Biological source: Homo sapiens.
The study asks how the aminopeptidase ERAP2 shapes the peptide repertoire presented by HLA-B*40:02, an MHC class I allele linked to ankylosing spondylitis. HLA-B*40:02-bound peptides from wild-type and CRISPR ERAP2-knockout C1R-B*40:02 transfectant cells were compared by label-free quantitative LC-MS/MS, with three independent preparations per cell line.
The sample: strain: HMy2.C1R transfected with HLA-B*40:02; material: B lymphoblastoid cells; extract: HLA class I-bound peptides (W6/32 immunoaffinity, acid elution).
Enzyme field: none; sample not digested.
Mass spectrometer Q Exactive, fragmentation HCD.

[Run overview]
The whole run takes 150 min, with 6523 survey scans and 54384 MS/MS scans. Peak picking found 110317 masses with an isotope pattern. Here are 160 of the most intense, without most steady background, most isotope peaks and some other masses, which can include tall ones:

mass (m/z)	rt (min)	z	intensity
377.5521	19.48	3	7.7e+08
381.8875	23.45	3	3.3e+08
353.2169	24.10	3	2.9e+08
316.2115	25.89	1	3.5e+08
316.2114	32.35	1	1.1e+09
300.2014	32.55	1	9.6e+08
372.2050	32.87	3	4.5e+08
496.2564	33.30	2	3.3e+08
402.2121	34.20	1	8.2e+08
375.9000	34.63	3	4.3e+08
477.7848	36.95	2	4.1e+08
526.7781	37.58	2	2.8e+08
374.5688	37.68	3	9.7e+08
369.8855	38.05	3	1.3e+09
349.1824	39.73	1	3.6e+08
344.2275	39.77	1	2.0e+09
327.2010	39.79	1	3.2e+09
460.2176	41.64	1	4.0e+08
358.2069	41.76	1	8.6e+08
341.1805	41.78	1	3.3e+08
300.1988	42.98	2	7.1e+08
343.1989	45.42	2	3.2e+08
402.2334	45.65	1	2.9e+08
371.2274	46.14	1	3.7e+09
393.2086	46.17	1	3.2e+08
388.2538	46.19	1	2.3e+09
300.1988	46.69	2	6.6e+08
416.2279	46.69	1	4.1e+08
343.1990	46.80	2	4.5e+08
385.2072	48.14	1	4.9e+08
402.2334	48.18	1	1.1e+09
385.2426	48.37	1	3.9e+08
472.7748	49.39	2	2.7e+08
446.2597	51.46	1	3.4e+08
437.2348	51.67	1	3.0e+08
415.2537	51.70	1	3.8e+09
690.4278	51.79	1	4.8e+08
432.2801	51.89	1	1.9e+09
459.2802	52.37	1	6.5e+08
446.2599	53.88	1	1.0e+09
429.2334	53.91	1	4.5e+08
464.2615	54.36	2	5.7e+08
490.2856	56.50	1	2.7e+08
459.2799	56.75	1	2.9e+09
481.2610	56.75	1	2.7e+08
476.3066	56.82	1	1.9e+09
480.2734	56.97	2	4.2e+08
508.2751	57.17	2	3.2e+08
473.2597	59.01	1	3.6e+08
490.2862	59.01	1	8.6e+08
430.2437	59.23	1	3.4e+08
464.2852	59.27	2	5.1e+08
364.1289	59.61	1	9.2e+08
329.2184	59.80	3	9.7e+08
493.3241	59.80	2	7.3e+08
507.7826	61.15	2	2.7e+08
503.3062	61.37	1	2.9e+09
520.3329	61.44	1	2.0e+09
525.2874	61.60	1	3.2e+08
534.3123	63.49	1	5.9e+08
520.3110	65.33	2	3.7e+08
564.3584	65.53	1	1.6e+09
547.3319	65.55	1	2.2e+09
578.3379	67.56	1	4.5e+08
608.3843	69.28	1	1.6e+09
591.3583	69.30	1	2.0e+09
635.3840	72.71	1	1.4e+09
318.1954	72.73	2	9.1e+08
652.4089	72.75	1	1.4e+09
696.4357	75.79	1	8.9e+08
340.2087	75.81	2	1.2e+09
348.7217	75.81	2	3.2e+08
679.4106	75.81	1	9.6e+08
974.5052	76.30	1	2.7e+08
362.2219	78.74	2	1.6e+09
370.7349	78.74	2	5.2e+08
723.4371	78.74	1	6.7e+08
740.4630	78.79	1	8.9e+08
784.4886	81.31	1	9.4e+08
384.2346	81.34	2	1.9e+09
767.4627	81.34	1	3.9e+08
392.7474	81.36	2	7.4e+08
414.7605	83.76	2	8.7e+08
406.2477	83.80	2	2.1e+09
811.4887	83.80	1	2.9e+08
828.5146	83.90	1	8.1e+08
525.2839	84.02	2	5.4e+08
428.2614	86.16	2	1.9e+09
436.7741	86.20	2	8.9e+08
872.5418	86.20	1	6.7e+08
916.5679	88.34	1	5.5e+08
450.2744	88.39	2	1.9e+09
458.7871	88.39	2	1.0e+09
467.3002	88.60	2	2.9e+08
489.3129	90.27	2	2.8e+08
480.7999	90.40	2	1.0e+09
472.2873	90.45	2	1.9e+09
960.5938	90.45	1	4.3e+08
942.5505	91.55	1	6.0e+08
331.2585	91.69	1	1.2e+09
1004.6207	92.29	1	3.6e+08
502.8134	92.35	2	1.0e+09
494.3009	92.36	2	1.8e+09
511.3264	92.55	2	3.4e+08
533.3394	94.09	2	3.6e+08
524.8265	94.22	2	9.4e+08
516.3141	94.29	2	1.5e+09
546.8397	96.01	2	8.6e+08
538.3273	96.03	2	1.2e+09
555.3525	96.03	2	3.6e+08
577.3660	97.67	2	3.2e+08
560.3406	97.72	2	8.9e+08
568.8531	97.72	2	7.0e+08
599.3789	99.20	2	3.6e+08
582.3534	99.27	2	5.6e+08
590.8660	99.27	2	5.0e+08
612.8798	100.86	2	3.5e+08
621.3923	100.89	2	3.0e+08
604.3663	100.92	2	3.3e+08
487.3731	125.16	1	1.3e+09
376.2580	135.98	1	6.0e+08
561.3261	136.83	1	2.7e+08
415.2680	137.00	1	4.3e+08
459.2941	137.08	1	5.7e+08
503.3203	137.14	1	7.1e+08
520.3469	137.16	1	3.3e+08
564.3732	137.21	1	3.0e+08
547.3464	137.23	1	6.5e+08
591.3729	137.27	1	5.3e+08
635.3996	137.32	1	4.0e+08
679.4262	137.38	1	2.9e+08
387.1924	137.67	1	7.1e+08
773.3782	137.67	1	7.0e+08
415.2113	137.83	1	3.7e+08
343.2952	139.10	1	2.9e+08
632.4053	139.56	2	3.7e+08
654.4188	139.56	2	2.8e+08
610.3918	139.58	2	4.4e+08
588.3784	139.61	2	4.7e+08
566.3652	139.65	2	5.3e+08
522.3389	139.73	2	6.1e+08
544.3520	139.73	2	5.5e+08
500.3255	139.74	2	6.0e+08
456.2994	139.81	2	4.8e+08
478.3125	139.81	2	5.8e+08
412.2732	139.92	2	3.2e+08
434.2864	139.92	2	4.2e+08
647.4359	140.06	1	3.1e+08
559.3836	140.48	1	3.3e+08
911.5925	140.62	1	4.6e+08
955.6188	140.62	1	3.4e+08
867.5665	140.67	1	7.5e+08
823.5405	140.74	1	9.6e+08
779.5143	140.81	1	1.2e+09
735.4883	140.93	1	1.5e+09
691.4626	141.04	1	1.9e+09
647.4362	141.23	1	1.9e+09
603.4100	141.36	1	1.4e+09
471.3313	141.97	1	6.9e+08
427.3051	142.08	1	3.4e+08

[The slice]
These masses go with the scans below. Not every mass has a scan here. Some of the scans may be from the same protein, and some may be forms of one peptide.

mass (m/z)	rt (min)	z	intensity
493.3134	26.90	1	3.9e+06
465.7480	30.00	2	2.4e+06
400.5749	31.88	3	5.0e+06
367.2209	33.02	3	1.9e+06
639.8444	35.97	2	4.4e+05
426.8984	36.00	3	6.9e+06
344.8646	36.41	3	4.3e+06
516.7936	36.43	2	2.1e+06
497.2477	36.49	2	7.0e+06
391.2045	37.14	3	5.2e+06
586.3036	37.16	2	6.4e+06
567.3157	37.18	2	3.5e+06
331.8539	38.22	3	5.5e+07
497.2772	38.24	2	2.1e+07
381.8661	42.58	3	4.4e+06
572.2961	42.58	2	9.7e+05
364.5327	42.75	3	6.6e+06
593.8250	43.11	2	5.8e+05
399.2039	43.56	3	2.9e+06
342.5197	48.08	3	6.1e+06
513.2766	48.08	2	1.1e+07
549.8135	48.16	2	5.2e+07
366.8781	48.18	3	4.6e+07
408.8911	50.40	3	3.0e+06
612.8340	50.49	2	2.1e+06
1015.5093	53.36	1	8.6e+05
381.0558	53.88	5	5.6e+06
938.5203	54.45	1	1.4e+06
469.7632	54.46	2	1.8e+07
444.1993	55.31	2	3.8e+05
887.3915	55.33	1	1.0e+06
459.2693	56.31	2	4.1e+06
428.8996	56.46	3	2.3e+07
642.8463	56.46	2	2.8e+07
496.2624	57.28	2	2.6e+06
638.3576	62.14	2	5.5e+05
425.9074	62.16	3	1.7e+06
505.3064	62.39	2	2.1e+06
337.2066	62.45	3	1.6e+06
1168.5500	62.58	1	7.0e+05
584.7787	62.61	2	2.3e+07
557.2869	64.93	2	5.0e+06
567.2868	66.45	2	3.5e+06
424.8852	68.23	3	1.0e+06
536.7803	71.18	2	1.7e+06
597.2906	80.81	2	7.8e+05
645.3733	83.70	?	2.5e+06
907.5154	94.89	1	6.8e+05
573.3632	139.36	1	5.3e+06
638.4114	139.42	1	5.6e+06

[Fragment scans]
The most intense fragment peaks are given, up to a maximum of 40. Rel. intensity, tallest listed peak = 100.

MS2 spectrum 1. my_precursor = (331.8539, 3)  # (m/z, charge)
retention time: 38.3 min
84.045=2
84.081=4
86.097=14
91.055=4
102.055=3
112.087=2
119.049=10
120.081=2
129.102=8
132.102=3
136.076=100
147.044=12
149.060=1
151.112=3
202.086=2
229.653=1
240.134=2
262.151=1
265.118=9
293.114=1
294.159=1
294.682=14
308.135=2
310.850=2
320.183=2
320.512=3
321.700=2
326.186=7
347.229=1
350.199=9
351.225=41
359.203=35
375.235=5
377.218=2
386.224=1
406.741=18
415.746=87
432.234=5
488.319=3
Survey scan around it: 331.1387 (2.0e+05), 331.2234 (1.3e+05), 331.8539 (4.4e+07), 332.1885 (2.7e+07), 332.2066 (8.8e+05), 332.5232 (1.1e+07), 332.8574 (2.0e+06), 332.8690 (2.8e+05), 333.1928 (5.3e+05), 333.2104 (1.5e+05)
Annotated peaks:
mz,ion
132.102,y1+
375.235,y3+
488.319,y4+
351.225,y6++
415.746,y7++
293.114,b2+
406.741,y7-H2O++
265.118,a2+
84.045,E-H2O immonium
86.097,L/I immonium
102.055,E immonium
112.087,R-NH3 immonium
136.076,Y immonium
Matches: {"YEGRISRL": 0.98}

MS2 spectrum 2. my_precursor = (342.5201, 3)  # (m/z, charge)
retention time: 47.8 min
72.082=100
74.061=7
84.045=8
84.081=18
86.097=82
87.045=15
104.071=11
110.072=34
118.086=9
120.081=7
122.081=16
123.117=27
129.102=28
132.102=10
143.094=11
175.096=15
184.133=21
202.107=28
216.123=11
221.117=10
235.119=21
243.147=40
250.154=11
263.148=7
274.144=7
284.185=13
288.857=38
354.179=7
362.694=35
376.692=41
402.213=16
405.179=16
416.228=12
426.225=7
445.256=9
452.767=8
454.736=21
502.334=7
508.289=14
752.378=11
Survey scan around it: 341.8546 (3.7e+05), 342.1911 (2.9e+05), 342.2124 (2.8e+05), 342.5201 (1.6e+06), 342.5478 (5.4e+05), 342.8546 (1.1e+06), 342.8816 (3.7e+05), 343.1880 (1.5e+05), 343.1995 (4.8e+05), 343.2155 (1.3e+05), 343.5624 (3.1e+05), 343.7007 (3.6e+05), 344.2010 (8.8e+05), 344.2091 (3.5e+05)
Annotated peaks:
mz,ion
118.086,y1+
508.289,y5+
405.179,b3+
752.378,b6+
376.692,b6++
426.225,b7++
454.736,b8++
235.119,PH internal
72.082,V immonium
84.045,E-H2O immonium
84.081,K-NH3 immonium
86.097,L/I immonium
110.072,H immonium
Matches: {"KEM(ox)LPHVGV": 0.99}

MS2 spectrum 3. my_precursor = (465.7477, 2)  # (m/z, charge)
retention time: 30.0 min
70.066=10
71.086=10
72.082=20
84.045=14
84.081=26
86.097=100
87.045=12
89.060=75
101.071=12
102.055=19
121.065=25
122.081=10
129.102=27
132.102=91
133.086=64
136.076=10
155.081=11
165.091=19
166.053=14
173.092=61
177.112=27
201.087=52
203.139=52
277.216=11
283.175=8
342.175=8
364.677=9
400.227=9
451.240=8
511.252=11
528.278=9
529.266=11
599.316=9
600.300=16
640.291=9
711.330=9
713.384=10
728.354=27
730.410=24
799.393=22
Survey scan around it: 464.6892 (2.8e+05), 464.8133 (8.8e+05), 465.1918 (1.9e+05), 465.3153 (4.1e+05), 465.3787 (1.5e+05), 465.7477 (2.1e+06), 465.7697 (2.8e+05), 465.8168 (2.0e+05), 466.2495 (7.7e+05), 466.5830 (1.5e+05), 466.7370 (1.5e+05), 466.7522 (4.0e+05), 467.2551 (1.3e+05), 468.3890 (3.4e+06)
Annotated peaks:
mz,ion
132.102,y1+
203.139,y2+
730.410,y7+
201.087,b2+
529.266,b5+
600.300,b6+
728.354,b7+
799.393,b8+
713.384,y7-NH3+
511.252,b5-H2O+
711.330,b7-NH3+
173.092,a2+
342.175,AAQA internal
84.045,E-H2O immonium
84.081,K-NH3 immonium
86.097,L/I immonium
101.071,Q immonium
102.055,E immonium
Matches: {"AEEKAAQAL": 0.95, "TANLEAQAL": 0.05}

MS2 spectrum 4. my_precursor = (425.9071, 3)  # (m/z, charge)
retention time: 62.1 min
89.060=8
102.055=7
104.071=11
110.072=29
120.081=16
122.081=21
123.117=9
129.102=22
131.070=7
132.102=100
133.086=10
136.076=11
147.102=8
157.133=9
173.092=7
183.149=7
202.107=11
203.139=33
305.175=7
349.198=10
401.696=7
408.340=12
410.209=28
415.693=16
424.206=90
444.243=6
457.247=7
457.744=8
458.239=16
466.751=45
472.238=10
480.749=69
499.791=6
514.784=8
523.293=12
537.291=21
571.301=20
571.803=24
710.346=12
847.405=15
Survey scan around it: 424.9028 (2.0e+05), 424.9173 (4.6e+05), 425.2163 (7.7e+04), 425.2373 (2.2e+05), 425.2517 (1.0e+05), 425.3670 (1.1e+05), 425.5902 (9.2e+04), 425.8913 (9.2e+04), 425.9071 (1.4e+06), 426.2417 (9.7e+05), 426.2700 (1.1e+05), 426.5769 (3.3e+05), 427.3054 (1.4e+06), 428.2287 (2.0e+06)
Annotated peaks:
mz,ion
132.102,y1+
203.139,y2+
173.092,b3++
710.346,b6+
847.405,b7+
424.206,b7++
480.749,b8++
537.291,b9++
415.693,b7-NH3++
472.238,b8-NH3++
102.055,E immonium
110.072,H immonium
Matches: {"KESDHIHIIAL": 0.99}

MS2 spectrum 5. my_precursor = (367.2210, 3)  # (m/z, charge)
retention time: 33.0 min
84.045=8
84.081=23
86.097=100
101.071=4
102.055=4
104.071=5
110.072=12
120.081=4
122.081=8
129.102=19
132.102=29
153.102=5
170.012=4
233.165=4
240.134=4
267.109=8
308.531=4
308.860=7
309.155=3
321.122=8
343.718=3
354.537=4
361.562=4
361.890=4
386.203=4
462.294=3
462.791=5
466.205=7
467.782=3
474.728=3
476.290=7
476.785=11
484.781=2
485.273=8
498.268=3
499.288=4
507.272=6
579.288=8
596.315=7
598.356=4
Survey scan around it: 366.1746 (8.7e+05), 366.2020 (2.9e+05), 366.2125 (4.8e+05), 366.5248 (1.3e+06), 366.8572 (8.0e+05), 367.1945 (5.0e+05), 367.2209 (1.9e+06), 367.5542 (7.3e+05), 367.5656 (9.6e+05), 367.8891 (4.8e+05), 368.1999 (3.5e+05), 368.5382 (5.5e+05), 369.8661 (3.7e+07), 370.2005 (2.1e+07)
Annotated peaks:
mz,ion
132.102,y1+
386.203,b3+
499.288,b4+
598.356,b5+
484.781,b8++
485.273,y4-NH3+
240.134,b2-H2O+
84.045,E-H2O immonium
84.081,K-NH3 immonium
86.097,L/I immonium
101.071,Q immonium
102.055,E immonium
Matches: {"KEQIVKQNL": 0.99}

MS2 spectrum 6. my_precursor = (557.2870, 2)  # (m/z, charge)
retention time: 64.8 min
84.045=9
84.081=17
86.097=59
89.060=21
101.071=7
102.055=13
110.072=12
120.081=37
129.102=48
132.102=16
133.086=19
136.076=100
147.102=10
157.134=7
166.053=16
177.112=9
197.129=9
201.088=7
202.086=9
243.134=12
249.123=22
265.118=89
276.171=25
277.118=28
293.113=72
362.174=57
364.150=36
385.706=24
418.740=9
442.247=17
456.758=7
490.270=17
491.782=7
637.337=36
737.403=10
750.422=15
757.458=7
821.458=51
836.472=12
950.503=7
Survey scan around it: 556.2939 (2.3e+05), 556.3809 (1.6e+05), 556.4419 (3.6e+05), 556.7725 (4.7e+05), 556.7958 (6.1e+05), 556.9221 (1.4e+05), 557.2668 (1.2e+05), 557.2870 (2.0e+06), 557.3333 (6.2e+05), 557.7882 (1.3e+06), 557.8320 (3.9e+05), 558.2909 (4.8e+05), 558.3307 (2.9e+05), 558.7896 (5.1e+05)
Annotated peaks:
mz,ion
166.053,y1+
265.118,y2+
362.174,y3+
490.270,y4+
637.337,y5+
750.422,y6+
821.458,y7+
950.503,y8+
293.113,b2+
364.150,b3+
757.458,y7-CH4SO+
197.129,PV internal
201.088,EA internal
276.171,FK internal
84.045,E-H2O immonium
84.081,K-NH3 immonium
86.097,L/I immonium
102.055,E immonium
120.081,F immonium
136.076,Y immonium
Matches: {"YEAIFKPVM(ox)": 0.99}

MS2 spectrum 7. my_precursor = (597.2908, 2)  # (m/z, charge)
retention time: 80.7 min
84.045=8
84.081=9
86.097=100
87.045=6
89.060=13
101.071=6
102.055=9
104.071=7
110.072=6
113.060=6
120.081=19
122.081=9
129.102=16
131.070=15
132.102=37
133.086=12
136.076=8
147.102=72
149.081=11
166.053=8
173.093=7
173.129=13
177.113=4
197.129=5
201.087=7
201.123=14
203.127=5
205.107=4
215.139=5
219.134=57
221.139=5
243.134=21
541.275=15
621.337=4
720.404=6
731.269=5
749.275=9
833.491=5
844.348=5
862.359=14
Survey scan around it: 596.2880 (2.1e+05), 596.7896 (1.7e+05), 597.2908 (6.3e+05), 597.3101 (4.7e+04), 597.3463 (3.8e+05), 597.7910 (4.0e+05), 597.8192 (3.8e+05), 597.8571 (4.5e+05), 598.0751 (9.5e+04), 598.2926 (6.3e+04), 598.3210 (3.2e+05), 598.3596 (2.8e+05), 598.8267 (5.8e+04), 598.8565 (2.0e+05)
Annotated peaks:
mz,ion
132.102,y1+
219.134,y2+
201.087,b2+
749.275,b7+
862.359,b8+
201.123,y2-H2O+
731.269,b7-H2O+
844.348,b8-H2O+
173.093,a2+
84.045,E-H2O immonium
86.097,L/I immonium
101.071,Q immonium
102.055,E immonium
Matches: {"AEQDM(ox)SALISL": 0.99}

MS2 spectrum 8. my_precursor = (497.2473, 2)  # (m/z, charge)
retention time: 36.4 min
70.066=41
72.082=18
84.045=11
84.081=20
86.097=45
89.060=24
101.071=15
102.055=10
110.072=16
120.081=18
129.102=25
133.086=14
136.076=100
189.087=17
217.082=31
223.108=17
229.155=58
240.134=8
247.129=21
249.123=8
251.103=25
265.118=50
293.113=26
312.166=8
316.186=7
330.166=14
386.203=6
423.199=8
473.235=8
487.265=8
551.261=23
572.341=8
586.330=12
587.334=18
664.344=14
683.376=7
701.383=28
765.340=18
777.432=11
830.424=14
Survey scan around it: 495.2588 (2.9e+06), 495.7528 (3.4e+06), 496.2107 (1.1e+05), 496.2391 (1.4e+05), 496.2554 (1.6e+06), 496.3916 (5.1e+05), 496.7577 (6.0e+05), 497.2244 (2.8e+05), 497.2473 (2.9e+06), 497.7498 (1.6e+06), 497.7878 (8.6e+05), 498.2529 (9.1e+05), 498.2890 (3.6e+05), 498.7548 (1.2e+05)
Annotated peaks:
mz,ion
229.155,y2+
316.186,y3+
572.341,y5+
701.383,y6+
830.424,y7+
293.113,b2+
765.340,b6+
683.376,y6-H2O+
265.118,a2+
386.203,EKQ internal
473.235,EKQS internal
70.066,P immonium
84.045,E-H2O immonium
84.081,K-NH3 immonium
86.097,L/I immonium
101.071,Q immonium
102.055,E immonium
136.076,Y immonium
Matches: {"YEEKQSPL": 0.99}

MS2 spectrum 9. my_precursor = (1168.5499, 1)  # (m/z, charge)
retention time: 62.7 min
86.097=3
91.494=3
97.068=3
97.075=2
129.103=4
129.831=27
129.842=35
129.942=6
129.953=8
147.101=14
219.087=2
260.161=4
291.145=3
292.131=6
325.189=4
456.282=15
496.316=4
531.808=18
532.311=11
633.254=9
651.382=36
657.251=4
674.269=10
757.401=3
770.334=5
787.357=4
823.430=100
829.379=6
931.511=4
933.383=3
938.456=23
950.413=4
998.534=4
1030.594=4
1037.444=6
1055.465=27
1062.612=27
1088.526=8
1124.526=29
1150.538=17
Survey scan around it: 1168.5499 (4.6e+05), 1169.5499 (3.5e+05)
Annotated peaks:
mz,ion
651.382,y5+
823.430,y7+
938.456,y8+
674.269,b6+
787.357,b7+
950.413,b8+
1037.444,b9+
657.251,b6-NH3+
770.334,b7-NH3+
933.383,b8-NH3+
1150.538,prec-H2O+
86.097,L/I immonium
Matches: {"TEDGDRLYSL": 0.99}

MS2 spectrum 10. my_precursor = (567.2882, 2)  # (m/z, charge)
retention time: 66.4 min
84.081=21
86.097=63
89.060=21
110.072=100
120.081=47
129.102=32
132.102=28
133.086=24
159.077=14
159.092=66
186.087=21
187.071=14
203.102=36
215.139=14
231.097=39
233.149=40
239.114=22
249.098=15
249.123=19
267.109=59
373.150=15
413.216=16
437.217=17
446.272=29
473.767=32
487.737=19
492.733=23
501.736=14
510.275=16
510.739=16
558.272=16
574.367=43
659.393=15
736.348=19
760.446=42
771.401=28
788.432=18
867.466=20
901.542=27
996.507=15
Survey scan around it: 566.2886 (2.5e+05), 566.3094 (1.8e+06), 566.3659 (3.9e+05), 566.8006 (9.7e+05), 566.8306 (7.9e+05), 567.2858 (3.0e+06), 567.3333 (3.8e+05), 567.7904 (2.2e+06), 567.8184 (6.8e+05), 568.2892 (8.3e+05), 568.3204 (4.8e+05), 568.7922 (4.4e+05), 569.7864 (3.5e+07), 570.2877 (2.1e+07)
Annotated peaks:
mz,ion
132.102,y1+
233.149,y2+
867.466,y7+
996.507,y8+
267.109,b2+
501.736,b8++
215.139,y2-H2O+
249.098,b2-H2O+
736.348,b6-H2O+
492.733,b8-H2O++
239.114,a2+
249.123,FT internal
84.081,K-NH3 immonium
86.097,L/I immonium
110.072,H immonium
120.081,F immonium
Matches: {"HEVEKMFTL": 0.99}
Another precursor seems to contribute: GEWWKARSL (2+, m/z 566.80): b2+ 187.071, b3+ 373.150, y4+ 446.272, y5+ 574.367, y6+ 760.446

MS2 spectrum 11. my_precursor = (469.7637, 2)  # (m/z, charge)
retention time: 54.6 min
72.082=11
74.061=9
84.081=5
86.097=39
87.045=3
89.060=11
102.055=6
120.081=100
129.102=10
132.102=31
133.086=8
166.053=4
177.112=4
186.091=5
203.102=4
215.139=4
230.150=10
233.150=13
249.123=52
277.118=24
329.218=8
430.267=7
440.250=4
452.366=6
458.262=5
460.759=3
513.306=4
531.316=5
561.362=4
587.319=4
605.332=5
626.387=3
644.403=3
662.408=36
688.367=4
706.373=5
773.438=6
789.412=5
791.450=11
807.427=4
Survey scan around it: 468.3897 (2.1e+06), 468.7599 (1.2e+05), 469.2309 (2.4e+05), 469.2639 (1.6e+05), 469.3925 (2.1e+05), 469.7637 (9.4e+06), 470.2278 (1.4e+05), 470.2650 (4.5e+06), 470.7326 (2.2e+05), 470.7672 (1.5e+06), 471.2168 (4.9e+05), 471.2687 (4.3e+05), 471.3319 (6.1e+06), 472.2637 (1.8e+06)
Annotated peaks:
mz,ion
132.102,y1+
233.150,y2+
561.362,y5+
662.408,y6+
791.450,y7+
277.118,b2+
605.332,b5+
706.373,b6+
807.427,b7+
215.139,y2-H2O+
644.403,y6-H2O+
773.438,y7-H2O+
587.319,b5-H2O+
688.367,b6-H2O+
789.412,b7-H2O+
249.123,a2+
460.759,prec-H2O++
203.102,TT internal
230.150,TK internal
329.218,TKV internal
430.267,TKVT internal
458.262,ETKV internal
72.082,V immonium
74.061,T immonium
84.081,K-NH3 immonium
86.097,L/I immonium
102.055,E immonium
120.081,F immonium
Matches: {"FETKVTTL": 0.99}

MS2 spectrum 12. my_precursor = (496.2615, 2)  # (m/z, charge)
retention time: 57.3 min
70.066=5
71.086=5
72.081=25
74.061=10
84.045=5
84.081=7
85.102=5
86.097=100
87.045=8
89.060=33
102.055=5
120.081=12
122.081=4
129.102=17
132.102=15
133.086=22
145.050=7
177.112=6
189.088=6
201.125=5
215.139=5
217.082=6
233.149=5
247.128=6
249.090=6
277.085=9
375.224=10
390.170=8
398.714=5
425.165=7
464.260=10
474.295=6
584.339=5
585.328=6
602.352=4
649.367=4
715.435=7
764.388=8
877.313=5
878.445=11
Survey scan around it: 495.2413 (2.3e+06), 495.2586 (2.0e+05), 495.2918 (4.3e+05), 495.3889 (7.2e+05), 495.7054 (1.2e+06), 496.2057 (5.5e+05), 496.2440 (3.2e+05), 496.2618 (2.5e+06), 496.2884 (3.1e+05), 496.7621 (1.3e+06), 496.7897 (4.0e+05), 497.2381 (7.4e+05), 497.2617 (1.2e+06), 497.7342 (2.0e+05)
Annotated peaks:
mz,ion
132.102,y1+
247.128,y2+
375.224,y3+
474.295,y4+
602.352,y5+
715.435,y6+
277.085,b2+
390.170,b3+
584.339,y5-H2O+
585.328,y5-NH3+
249.090,a2+
464.260,prec-CH4SO++
72.081,V immonium
84.045,E-H2O immonium
84.081,K-NH3 immonium
86.097,L/I immonium
102.055,E immonium
Matches: {"M(ox)EIQVKDL": 0.99}

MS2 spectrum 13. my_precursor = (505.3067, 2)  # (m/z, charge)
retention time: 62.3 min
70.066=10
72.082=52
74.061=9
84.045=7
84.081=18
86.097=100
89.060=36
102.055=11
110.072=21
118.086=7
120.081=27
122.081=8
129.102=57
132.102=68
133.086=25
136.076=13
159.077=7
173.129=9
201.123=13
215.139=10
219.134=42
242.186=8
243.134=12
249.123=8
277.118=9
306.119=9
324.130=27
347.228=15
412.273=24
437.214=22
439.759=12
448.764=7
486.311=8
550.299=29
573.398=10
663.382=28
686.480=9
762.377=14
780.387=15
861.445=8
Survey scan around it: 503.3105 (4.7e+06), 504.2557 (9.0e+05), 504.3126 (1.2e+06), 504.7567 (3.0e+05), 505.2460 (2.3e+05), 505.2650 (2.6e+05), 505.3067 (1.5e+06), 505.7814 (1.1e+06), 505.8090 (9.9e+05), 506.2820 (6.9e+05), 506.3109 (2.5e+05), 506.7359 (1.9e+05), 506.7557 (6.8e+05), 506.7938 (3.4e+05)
Annotated peaks:
mz,ion
132.102,y1+
219.134,y2+
347.228,y3+
573.398,y5+
686.480,y6+
412.273,y7++
324.130,b3+
437.214,b4+
550.299,b5+
663.382,b6+
439.759,b8++
201.123,y2-H2O+
306.119,b3-H2O+
159.077,a2+
242.186,LK internal
84.045,E-H2O immonium
84.081,K-NH3 immonium
86.097,L/I immonium
102.055,E immonium
110.072,H immonium
Matches: {"GEHLLLKSL": 0.99}

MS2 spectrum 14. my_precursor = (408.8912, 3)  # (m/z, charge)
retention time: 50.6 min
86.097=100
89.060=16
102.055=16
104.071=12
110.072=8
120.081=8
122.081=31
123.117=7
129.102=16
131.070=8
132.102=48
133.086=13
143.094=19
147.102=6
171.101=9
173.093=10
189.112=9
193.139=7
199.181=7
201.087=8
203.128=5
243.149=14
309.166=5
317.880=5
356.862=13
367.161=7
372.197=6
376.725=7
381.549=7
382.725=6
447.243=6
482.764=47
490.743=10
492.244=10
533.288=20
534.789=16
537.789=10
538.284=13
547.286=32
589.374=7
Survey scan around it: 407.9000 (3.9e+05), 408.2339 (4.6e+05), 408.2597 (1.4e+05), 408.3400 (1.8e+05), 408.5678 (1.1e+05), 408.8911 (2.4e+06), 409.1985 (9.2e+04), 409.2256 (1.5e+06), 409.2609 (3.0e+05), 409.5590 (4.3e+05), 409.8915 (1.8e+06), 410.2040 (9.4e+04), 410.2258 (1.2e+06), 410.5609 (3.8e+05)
Annotated peaks:
mz,ion
132.102,y1+
201.087,b2+
376.725,b7++
482.764,b9++
547.286,b10++
538.284,b10-H2O++
173.093,a2+
367.161,PGPD internal
86.097,L/I immonium
102.055,E immonium
Matches: {"AEKRLPGPDEL": 0.99}

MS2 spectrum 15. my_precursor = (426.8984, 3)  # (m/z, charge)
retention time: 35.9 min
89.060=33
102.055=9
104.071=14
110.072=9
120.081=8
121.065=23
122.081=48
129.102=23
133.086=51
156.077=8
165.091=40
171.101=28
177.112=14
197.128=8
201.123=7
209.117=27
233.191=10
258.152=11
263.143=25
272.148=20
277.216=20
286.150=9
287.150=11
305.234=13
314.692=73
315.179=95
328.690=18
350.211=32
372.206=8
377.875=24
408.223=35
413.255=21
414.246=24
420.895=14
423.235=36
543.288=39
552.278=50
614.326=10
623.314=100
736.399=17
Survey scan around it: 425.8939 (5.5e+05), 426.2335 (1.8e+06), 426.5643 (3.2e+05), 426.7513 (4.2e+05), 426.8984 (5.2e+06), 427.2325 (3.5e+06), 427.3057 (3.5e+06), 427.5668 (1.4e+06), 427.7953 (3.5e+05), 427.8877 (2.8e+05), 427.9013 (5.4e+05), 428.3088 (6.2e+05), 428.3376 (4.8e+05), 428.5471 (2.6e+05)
Annotated peaks:
mz,ion
423.235,y3+
552.278,y4+
623.314,y5+
736.399,y6+
286.150,b2+
414.246,b3+
543.288,b4+
272.148,b4++
328.690,b5++
263.143,b4-H2O++
420.895,prec-H2O+++
102.055,E immonium
120.081,F immonium
Matches: {"REKEIAETRF": 0.99}

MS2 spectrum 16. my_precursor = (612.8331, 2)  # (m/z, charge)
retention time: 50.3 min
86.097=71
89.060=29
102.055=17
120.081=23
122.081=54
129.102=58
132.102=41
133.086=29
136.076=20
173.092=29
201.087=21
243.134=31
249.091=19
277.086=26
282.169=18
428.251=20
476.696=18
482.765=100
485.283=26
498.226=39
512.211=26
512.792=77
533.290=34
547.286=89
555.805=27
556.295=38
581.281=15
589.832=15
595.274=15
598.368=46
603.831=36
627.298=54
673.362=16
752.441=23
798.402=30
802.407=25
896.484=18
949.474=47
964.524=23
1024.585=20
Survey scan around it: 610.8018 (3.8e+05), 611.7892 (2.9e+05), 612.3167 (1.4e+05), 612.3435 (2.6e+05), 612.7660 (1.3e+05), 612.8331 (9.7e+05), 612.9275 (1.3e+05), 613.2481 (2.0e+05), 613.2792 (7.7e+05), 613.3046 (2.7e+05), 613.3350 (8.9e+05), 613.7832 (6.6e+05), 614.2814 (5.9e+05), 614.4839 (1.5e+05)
The same neutral mass as scan 14, at another charge and at about the same time. The peaks in common include scan 14's b2+, b9++, b10++ and y1+.
Annotated peaks:
mz,ion
132.102,y1+
627.298,y6+
896.484,y8+
1024.585,y9+
512.792,y9++
201.087,b2+
485.283,b4+
598.368,b5+
752.441,b7+
964.524,b9+
482.765,b9++
547.286,b10++
243.134,y2-H2O+
173.092,a2+
603.831,prec-H2O++
86.097,L/I immonium
102.055,E immonium
Matches: {"AEKRLPGPDEL": 0.99}

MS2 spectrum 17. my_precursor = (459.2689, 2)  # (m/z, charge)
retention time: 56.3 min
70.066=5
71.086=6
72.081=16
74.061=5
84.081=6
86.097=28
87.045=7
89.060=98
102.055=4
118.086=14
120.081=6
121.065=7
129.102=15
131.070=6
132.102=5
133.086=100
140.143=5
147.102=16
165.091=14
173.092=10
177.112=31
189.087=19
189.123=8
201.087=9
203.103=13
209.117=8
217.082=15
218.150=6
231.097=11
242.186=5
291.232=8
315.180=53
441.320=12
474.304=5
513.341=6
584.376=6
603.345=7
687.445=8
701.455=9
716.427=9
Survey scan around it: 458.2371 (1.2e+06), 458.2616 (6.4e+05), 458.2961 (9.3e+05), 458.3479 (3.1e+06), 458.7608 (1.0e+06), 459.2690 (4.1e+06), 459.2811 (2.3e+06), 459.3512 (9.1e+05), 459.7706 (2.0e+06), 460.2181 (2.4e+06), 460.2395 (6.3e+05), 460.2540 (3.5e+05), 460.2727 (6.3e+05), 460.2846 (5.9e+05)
Annotated peaks:
mz,ion
118.086,y1+
687.445,y7+
231.097,b2+
74.061,a1+
203.103,a2+
72.081,V immonium
84.081,K-NH3 immonium
86.097,L/I immonium
102.055,E immonium
Matches: {"TETGILKGV": 0.40, "SETGKLLAV": 0.10, "anything else": 0.50}

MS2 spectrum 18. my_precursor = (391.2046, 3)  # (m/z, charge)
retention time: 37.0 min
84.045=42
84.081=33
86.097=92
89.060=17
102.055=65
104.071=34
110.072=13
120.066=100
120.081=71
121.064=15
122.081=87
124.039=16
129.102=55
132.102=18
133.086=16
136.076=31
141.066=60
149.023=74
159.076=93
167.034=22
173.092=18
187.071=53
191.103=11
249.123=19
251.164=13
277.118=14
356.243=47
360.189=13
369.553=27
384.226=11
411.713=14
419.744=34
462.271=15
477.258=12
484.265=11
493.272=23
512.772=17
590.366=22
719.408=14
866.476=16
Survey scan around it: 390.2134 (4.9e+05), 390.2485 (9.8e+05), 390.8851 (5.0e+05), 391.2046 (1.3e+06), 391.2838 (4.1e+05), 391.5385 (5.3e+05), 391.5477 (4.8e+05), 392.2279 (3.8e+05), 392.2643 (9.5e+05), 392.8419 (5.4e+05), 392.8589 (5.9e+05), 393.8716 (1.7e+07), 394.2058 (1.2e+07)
Annotated peaks:
mz,ion
120.066,y1+
191.103,y2+
493.272,y8++
187.071,b2+
360.189,b6++
102.055,y1-H2O+
173.092,y2-H2O+
484.265,y8-H2O++
159.076,a2+
462.271,KYVA internal
84.045,E-H2O immonium
84.081,K-NH3 immonium
120.081,F immonium
136.076,Y immonium
Matches: {"GEFEKKYVAT": 0.99}

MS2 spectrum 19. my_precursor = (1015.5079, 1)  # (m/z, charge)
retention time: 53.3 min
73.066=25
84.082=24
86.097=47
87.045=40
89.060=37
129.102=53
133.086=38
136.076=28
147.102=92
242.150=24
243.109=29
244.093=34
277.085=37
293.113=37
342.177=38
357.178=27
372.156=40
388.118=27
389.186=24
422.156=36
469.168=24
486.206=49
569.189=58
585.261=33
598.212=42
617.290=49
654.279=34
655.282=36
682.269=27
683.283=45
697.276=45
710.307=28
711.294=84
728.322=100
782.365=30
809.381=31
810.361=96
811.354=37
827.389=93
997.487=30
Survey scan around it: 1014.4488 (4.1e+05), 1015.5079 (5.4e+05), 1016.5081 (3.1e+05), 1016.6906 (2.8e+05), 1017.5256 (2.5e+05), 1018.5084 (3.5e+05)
Annotated peaks:
mz,ion
357.178,b3+
728.322,b7+
827.389,b8+
710.307,b7-H2O+
711.294,b7-NH3+
809.381,b8-H2O+
810.361,b8-NH3+
997.487,prec-H2O+
243.109,GGQ internal
244.093,EGG internal
342.177,GGQV internal
86.097,L/I immonium
Matches: {"IENEGGQVGL": 0.90}

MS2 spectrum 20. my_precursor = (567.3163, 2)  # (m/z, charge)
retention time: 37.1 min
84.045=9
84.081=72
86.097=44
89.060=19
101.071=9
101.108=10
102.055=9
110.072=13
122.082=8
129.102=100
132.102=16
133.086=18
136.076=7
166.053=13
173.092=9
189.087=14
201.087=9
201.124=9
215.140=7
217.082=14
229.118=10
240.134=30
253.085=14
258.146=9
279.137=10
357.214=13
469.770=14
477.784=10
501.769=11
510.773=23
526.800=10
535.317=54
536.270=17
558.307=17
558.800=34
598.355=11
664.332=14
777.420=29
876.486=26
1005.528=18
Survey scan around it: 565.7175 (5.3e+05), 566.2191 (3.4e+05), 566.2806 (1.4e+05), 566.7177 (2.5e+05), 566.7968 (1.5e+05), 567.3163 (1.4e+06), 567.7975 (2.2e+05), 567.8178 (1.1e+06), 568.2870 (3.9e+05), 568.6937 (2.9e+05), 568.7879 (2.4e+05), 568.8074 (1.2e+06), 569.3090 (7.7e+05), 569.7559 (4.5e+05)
Annotated peaks:
mz,ion
132.102,y1+
279.137,y2+
536.270,y4+
664.332,y5+
777.420,y6+
876.486,y7+
1005.528,y8+
258.146,b2+
357.214,b3+
598.355,b5+
501.769,b8++
215.140,y2-CH4SO+
240.134,b2-H2O+
101.108,a1+
535.317,prec-CH4SO++
558.307,prec-H2O++
558.800,prec-NH3++
84.045,E-H2O immonium
84.081,K-NH3 immonium
86.097,L/I immonium
101.071,Q immonium
102.055,E immonium
Matches: {"KEVLQKEM(ox)L": 0.99}

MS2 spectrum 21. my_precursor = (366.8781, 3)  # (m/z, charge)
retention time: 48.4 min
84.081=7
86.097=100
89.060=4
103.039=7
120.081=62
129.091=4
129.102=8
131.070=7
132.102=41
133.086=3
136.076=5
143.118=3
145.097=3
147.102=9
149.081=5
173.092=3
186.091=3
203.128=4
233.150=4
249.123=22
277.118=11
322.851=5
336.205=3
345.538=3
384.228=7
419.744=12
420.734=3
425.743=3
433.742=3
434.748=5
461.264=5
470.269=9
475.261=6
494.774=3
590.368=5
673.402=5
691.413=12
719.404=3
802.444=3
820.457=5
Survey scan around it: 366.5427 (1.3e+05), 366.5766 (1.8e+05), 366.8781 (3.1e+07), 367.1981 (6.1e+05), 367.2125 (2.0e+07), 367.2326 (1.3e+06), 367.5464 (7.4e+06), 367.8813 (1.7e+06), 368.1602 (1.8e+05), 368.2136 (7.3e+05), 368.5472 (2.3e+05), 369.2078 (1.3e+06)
Annotated peaks:
mz,ion
132.102,y1+
233.150,y2+
277.118,b2+
433.742,b7++
475.261,b8-H2O++
249.123,a2+
145.097,AT-CO internal
173.092,AT internal
84.081,K-NH3 immonium
86.097,L/I immonium
120.081,F immonium
136.076,Y immonium
Matches: {"FEKKYVATL": 0.90}

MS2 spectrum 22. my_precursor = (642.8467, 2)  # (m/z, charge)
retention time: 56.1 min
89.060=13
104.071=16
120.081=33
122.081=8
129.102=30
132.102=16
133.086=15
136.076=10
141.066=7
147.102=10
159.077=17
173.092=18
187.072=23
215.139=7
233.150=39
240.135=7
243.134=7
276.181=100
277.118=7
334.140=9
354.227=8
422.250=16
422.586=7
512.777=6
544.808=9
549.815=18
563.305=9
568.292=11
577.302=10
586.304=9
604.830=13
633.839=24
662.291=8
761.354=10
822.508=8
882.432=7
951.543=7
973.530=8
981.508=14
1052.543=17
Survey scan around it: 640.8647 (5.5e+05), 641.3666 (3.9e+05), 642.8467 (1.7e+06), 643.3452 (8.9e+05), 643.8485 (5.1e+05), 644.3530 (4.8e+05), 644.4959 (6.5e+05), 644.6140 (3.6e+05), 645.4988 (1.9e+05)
Against scan 18, this peptide measures about 113.09 Da heavier. Recurring here: that scan's b2+. Shifted by that mass, divided by the ion's charge: that scan's y1+ to 233.150 (y2+ here), y8++ to 549.815 (y9++ here).
Annotated peaks:
mz,ion
132.102,y1+
233.150,y2+
822.508,y7+
549.815,y9++
187.072,b2+
334.140,b3+
882.432,b7+
981.508,b8+
1052.543,b9+
577.302,b10++
215.139,y2-H2O+
568.292,b10-H2O++
159.077,a2+
633.839,prec-H2O++
173.092,AT internal
277.118,EF internal
120.081,F immonium
136.076,Y immonium
Matches: {"GEFEKKYVATL": 0.99}

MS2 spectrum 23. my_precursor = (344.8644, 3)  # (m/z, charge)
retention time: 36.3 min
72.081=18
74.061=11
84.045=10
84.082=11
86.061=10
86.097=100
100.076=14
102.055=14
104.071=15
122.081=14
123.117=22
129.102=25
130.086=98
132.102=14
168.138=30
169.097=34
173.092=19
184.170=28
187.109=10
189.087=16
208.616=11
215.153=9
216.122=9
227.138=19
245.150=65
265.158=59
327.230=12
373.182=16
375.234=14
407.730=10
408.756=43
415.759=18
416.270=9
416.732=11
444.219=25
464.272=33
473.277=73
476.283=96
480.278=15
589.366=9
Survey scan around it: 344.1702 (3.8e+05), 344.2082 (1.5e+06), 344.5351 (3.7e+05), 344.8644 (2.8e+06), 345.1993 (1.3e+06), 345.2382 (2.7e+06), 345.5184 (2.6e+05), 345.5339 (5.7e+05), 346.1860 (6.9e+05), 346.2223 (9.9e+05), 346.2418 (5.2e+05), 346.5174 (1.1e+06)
Annotated peaks:
mz,ion
132.102,y1+
375.234,y3+
476.283,y4+
589.366,y5+
408.756,y7++
473.277,y8++
373.182,b3+
444.219,b4+
407.730,b7++
464.272,y8-H2O++
189.087,a2+
74.061,T immonium
84.045,E-H2O immonium
86.097,L/I immonium
102.055,E immonium
Matches: {"SERALTRSL": 0.99}

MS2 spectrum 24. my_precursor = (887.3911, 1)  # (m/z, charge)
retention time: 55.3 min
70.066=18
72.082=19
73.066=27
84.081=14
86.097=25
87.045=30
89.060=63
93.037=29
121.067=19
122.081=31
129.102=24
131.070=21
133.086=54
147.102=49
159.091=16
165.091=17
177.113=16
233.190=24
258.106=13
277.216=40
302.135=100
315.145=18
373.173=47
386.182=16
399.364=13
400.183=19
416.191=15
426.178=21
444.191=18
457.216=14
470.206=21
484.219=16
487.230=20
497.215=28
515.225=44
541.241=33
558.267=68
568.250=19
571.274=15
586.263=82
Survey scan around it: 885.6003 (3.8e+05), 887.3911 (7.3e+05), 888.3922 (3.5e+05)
Annotated peaks:
mz,ion
302.135,y3+
373.173,y4+
258.106,b3+
444.191,b4+
515.225,b5+
586.263,b6+
426.178,b4-H2O+
497.215,b5-H2O+
568.250,b6-H2O+
416.191,a4+
487.230,a5+
558.267,a6+
315.145,GWA internal
386.182,GWAA internal
70.066,P immonium
159.091,W immonium
Matches: {"AEGWAAPDA": 0.98}

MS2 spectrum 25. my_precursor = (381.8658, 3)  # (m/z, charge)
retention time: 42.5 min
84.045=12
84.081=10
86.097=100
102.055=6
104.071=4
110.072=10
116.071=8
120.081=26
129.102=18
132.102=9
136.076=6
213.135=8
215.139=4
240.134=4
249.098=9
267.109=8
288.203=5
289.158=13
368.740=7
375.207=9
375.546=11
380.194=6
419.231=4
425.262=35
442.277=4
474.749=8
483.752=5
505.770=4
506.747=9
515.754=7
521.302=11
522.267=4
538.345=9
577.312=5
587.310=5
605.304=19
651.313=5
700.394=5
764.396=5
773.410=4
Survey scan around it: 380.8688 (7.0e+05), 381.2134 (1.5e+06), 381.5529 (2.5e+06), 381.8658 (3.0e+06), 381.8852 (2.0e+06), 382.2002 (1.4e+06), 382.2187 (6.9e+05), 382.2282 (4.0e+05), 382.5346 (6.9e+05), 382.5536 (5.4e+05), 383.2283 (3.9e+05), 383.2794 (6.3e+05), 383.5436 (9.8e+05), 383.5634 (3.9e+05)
Annotated peaks:
mz,ion
132.102,y1+
522.267,y4+
651.313,y5+
764.396,y6+
515.754,y8++
380.194,b3+
506.747,b8++
587.310,y5-CH4SO+
700.394,y6-CH4SO+
483.752,y8-CH4SO++
215.139,a2+
84.045,E-H2O immonium
86.097,L/I immonium
102.055,E immonium
110.072,H immonium
Matches: {"LEHLEM(ox)RSL": 0.99}

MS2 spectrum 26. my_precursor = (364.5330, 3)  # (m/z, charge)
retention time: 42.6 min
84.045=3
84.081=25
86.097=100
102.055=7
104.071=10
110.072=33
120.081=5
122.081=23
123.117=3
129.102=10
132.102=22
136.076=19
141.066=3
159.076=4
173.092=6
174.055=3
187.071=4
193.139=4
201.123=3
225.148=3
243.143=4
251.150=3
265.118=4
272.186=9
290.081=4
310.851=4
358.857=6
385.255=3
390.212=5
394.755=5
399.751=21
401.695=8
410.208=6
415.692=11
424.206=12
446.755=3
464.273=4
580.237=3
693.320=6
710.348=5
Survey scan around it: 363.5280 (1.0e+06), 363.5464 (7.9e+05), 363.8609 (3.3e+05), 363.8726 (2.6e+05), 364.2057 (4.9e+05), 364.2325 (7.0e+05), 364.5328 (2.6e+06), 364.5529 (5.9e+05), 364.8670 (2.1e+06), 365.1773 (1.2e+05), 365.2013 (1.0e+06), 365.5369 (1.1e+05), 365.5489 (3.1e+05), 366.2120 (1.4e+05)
Relative to scan 4, the neutral mass is about 184.12 Da lighter. Shared peaks include that scan's b3++, b6+, b7++ and y1+.
Annotated peaks:
mz,ion
132.102,y1+
173.092,b3++
710.348,b6+
424.206,b7++
580.237,b5-NH3+
693.320,b6-NH3+
415.692,b7-NH3++
358.857,prec-NH3+++
251.150,HI internal
84.045,E-H2O immonium
84.081,K-NH3 immonium
86.097,L/I immonium
102.055,E immonium
110.072,H immonium
Matches: {"KESDHIHII": 0.95}

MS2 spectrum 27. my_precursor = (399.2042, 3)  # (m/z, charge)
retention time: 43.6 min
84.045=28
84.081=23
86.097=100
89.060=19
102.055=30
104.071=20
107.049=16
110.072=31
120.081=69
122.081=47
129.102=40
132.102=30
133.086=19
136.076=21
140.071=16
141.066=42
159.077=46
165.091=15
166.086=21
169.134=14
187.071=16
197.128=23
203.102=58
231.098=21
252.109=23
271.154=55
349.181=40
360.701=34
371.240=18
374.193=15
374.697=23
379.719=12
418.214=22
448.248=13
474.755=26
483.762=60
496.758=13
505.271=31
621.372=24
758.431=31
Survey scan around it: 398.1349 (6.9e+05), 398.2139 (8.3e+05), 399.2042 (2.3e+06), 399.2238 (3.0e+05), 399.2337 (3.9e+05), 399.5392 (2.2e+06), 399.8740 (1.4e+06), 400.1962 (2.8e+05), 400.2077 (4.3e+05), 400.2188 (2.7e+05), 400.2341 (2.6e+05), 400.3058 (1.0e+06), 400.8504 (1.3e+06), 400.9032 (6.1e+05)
Annotated peaks:
mz,ion
166.086,y1+
621.372,y5+
758.431,y6+
379.719,y6++
448.248,y7++
505.271,y8++
187.071,b2+
496.758,y8-NH3++
159.077,a2+
84.045,E-H2O immonium
86.097,L/I immonium
102.055,E immonium
110.072,H immonium
120.081,F immonium
Matches: {"GENHHLRVSF": 0.99}

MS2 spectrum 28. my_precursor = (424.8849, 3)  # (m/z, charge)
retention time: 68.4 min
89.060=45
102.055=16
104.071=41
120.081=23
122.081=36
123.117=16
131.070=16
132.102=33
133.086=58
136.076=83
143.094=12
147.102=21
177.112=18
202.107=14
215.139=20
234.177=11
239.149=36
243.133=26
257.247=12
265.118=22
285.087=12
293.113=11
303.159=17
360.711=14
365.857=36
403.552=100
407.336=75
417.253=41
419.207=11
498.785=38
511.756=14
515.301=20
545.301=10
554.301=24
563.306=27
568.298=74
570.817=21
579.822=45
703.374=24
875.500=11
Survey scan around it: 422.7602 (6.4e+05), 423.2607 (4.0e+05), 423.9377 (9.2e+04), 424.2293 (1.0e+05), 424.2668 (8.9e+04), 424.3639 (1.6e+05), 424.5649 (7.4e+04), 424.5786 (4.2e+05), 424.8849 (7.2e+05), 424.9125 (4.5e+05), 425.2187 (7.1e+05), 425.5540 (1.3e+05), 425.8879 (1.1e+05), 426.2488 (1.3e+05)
Annotated peaks:
mz,ion
132.102,y1+
360.711,y5++
498.785,y7++
563.306,y8++
243.133,y2-H2O+
554.301,y8-H2O++
403.552,prec-CH4SO+++
419.207,prec-NH3+++
102.055,E immonium
120.081,F immonium
136.076,Y immonium
Matches: {"M(ox)EYLRFREL": 0.90}

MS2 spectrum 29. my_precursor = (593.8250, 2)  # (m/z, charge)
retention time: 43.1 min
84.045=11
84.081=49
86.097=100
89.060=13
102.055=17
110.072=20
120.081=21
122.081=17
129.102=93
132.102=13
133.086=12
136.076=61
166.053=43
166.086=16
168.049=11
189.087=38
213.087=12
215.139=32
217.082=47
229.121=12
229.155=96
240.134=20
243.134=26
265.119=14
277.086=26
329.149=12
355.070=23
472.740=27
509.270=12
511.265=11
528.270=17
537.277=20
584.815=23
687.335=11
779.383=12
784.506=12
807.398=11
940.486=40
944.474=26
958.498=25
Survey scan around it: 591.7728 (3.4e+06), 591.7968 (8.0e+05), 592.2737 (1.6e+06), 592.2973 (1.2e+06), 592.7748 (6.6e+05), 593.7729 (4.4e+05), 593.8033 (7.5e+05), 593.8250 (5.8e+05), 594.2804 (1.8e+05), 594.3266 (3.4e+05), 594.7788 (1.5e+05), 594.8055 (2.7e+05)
Annotated peaks:
mz,ion
132.102,y1+
229.155,y2+
784.506,y7+
217.082,b2+
687.335,b6+
958.498,b9+
528.270,b10++
940.486,b9-H2O+
189.087,a2+
584.815,prec-H2O++
84.045,E-H2O immonium
84.081,K-NH3 immonium
86.097,L/I immonium
102.055,E immonium
Matches: {"SEADKRGLTPL": 0.98}

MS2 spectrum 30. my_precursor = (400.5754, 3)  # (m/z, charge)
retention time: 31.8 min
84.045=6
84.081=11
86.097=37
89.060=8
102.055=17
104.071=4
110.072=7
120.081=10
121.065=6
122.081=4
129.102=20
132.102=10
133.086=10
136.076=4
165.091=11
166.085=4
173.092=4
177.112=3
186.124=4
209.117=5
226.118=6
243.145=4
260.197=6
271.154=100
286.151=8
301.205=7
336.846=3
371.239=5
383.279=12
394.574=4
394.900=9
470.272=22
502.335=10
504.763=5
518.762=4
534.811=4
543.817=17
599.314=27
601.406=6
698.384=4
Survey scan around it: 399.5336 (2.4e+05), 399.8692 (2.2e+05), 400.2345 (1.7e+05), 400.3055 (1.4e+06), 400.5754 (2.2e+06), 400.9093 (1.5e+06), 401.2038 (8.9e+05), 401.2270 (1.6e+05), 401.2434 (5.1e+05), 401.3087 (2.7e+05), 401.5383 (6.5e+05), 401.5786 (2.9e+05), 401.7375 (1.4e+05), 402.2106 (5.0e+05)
Annotated peaks:
mz,ion
132.102,y1+
260.197,y2+
502.335,y4+
601.406,y5+
301.205,y5++
286.151,b2+
470.272,b4+
599.314,b5+
698.384,b6+
534.811,b9++
371.239,a3+
394.574,prec-H2O+++
394.900,prec-NH3+++
84.045,E-H2O immonium
84.081,K-NH3 immonium
86.097,L/I immonium
102.055,E immonium
Matches: {"REIAEVNKKL": 0.99}

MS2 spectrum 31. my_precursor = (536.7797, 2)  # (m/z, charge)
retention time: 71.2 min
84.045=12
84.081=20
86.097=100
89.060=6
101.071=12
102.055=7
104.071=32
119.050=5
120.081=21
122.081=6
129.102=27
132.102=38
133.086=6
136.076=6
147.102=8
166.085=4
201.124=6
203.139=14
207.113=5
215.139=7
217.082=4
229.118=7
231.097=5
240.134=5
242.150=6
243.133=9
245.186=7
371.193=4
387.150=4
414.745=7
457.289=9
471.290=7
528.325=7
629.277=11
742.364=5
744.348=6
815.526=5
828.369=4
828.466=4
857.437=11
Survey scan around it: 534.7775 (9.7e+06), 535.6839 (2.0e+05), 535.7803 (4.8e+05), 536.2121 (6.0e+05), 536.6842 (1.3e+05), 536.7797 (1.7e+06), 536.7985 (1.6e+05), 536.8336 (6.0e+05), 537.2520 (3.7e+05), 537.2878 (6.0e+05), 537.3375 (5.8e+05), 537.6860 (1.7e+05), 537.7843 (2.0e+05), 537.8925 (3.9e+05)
Annotated peaks:
mz,ion
132.102,y1+
203.139,y2+
243.133,b2+
371.193,b3+
629.277,b5+
742.364,b6+
215.139,a2+
242.150,LQ internal
387.150,EQE internal
84.045,E-H2O immonium
86.097,L/I immonium
101.071,Q immonium
102.055,E immonium
Matches: {"LEQEELQAL": 0.99}

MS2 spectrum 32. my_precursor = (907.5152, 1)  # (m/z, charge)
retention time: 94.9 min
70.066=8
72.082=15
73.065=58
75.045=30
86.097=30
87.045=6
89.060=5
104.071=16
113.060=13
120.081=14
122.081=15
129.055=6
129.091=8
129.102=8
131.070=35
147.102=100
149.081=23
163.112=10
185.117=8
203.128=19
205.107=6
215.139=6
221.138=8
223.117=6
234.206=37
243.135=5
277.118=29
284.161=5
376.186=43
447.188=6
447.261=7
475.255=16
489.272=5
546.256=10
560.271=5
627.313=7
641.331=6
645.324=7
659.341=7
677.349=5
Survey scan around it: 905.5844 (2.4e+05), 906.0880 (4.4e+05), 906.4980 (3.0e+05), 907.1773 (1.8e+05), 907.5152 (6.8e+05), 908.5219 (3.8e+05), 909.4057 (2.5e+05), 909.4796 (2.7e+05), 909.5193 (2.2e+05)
Annotated peaks:
mz,ion
277.118,b2+
376.186,b3+
475.255,b4+
645.324,b6-H2O+
447.261,a4+
72.082,V immonium
86.097,L/I immonium
120.081,F immonium
Matches: {"FEVVSTLI": 0.90}

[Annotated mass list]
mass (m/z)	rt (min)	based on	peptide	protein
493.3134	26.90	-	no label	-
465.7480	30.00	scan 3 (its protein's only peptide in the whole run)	AEEKAAQAL	SLC19A1 (rests on one peptide)
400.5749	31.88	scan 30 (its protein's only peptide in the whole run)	REIAEVNKKL	MED30 (rests on one peptide)
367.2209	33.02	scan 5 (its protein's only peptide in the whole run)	KEQIVKQNL	KLHL8 (rests on one peptide)
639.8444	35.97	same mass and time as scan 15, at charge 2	REKEIAETRF	TPR
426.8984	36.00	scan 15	REKEIAETRF	TPR
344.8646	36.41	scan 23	SERALTRSL	AKAP13
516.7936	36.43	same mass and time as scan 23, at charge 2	SERALTRSL	AKAP13
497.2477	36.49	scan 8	YEEKQSPL	COMMD4
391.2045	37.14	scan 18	GEFEKKYVAT	RAN
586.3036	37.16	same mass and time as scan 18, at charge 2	GEFEKKYVAT	RAN
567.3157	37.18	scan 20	KEVLQKEM(ox)L	POLR2B
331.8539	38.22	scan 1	YEGRISRL	TPR
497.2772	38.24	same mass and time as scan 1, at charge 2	YEGRISRL	TPR
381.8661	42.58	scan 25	LEHLEM(ox)RSL	POLE
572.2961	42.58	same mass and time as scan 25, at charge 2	LEHLEM(ox)RSL	POLE
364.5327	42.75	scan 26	KESDHIHII	OTUB1
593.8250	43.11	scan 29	SEADKRGLTPL	ACAT2
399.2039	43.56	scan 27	GENHHLRVSF	PTBP3 (or a close relative)
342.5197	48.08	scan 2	KEM(ox)LPHVGV	POLR2B
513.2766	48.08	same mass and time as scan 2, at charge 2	KEM(ox)LPHVGV	POLR2B
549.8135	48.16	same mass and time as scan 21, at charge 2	FEKKYVATL	RAN
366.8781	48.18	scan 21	FEKKYVATL	RAN
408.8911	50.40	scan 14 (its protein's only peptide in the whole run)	AEKRLPGPDEL	C1orf52 (rests on one peptide)
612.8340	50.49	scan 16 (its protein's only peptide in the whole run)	AEKRLPGPDEL	C1orf52 (rests on one peptide)
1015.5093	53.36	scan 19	IENEGGQVGL	ADGRE5
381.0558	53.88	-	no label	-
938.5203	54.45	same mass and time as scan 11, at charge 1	FETKVTTL	PMPCA
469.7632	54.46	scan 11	FETKVTTL	PMPCA
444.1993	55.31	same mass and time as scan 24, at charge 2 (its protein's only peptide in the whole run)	AEGWAAPDA	NOTCH1 (rests on one peptide)
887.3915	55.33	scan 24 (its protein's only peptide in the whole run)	AEGWAAPDA	NOTCH1 (rests on one peptide)
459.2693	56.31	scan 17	TETGILKGV (only a guess)	WDR74, if the peptide is right
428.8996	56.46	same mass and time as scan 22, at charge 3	GEFEKKYVATL	RAN
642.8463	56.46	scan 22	GEFEKKYVATL	RAN
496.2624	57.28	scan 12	M(ox)EIQVKDL	TPR
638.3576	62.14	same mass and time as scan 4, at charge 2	KESDHIHIIAL	OTUB1
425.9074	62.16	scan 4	KESDHIHIIAL	OTUB1
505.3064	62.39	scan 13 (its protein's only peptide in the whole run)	GEHLLLKSL	SLC25A46 (rests on one peptide)
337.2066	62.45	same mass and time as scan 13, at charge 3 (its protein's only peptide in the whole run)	GEHLLLKSL	SLC25A46 (rests on one peptide)
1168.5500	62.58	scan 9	TEDGDRLYSL	ZW10
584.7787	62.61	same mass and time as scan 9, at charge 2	TEDGDRLYSL	ZW10
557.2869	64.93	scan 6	YEAIFKPVM(ox)	HDAC1
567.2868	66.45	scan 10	HEVEKMFTL	VPS33A
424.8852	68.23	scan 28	M(ox)EYLRFREL	POLR2B
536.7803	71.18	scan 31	LEQEELQAL	CCPG1
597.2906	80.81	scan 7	AEQDM(ox)SALISL	AHCYL1
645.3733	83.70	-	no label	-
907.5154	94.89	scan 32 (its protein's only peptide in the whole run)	FEVVSTLI	YIPF4 (rests on one peptide)
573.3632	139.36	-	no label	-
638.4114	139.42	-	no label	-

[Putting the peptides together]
- Scans 1, 12 and 15: 3 peptides of Nucleoprotein TPR (TPR, P12270). These scans cover residues 489-496, 1205-1214 and 1606-1613 of its 2363 residues.
- Scans 2, 20 and 28: 3 peptides of DNA-directed RNA polymerase II subunit RPB2 (POLR2B, P30876). These scans cover residues 340-353 and 764-772 of its 1174 residues.
- Scans 4 and 26: 2 peptides of Ubiquitin thioesterase OTUB1 (OTUB1, Q96FW1). These scans cover residues 213-223 of its 271 residues.
- Scans 18, 21 and 22: 3 peptides of GTP-binding nuclear protein Ran (RAN, P62826). These scans cover residues 33-43 of its 216 residues.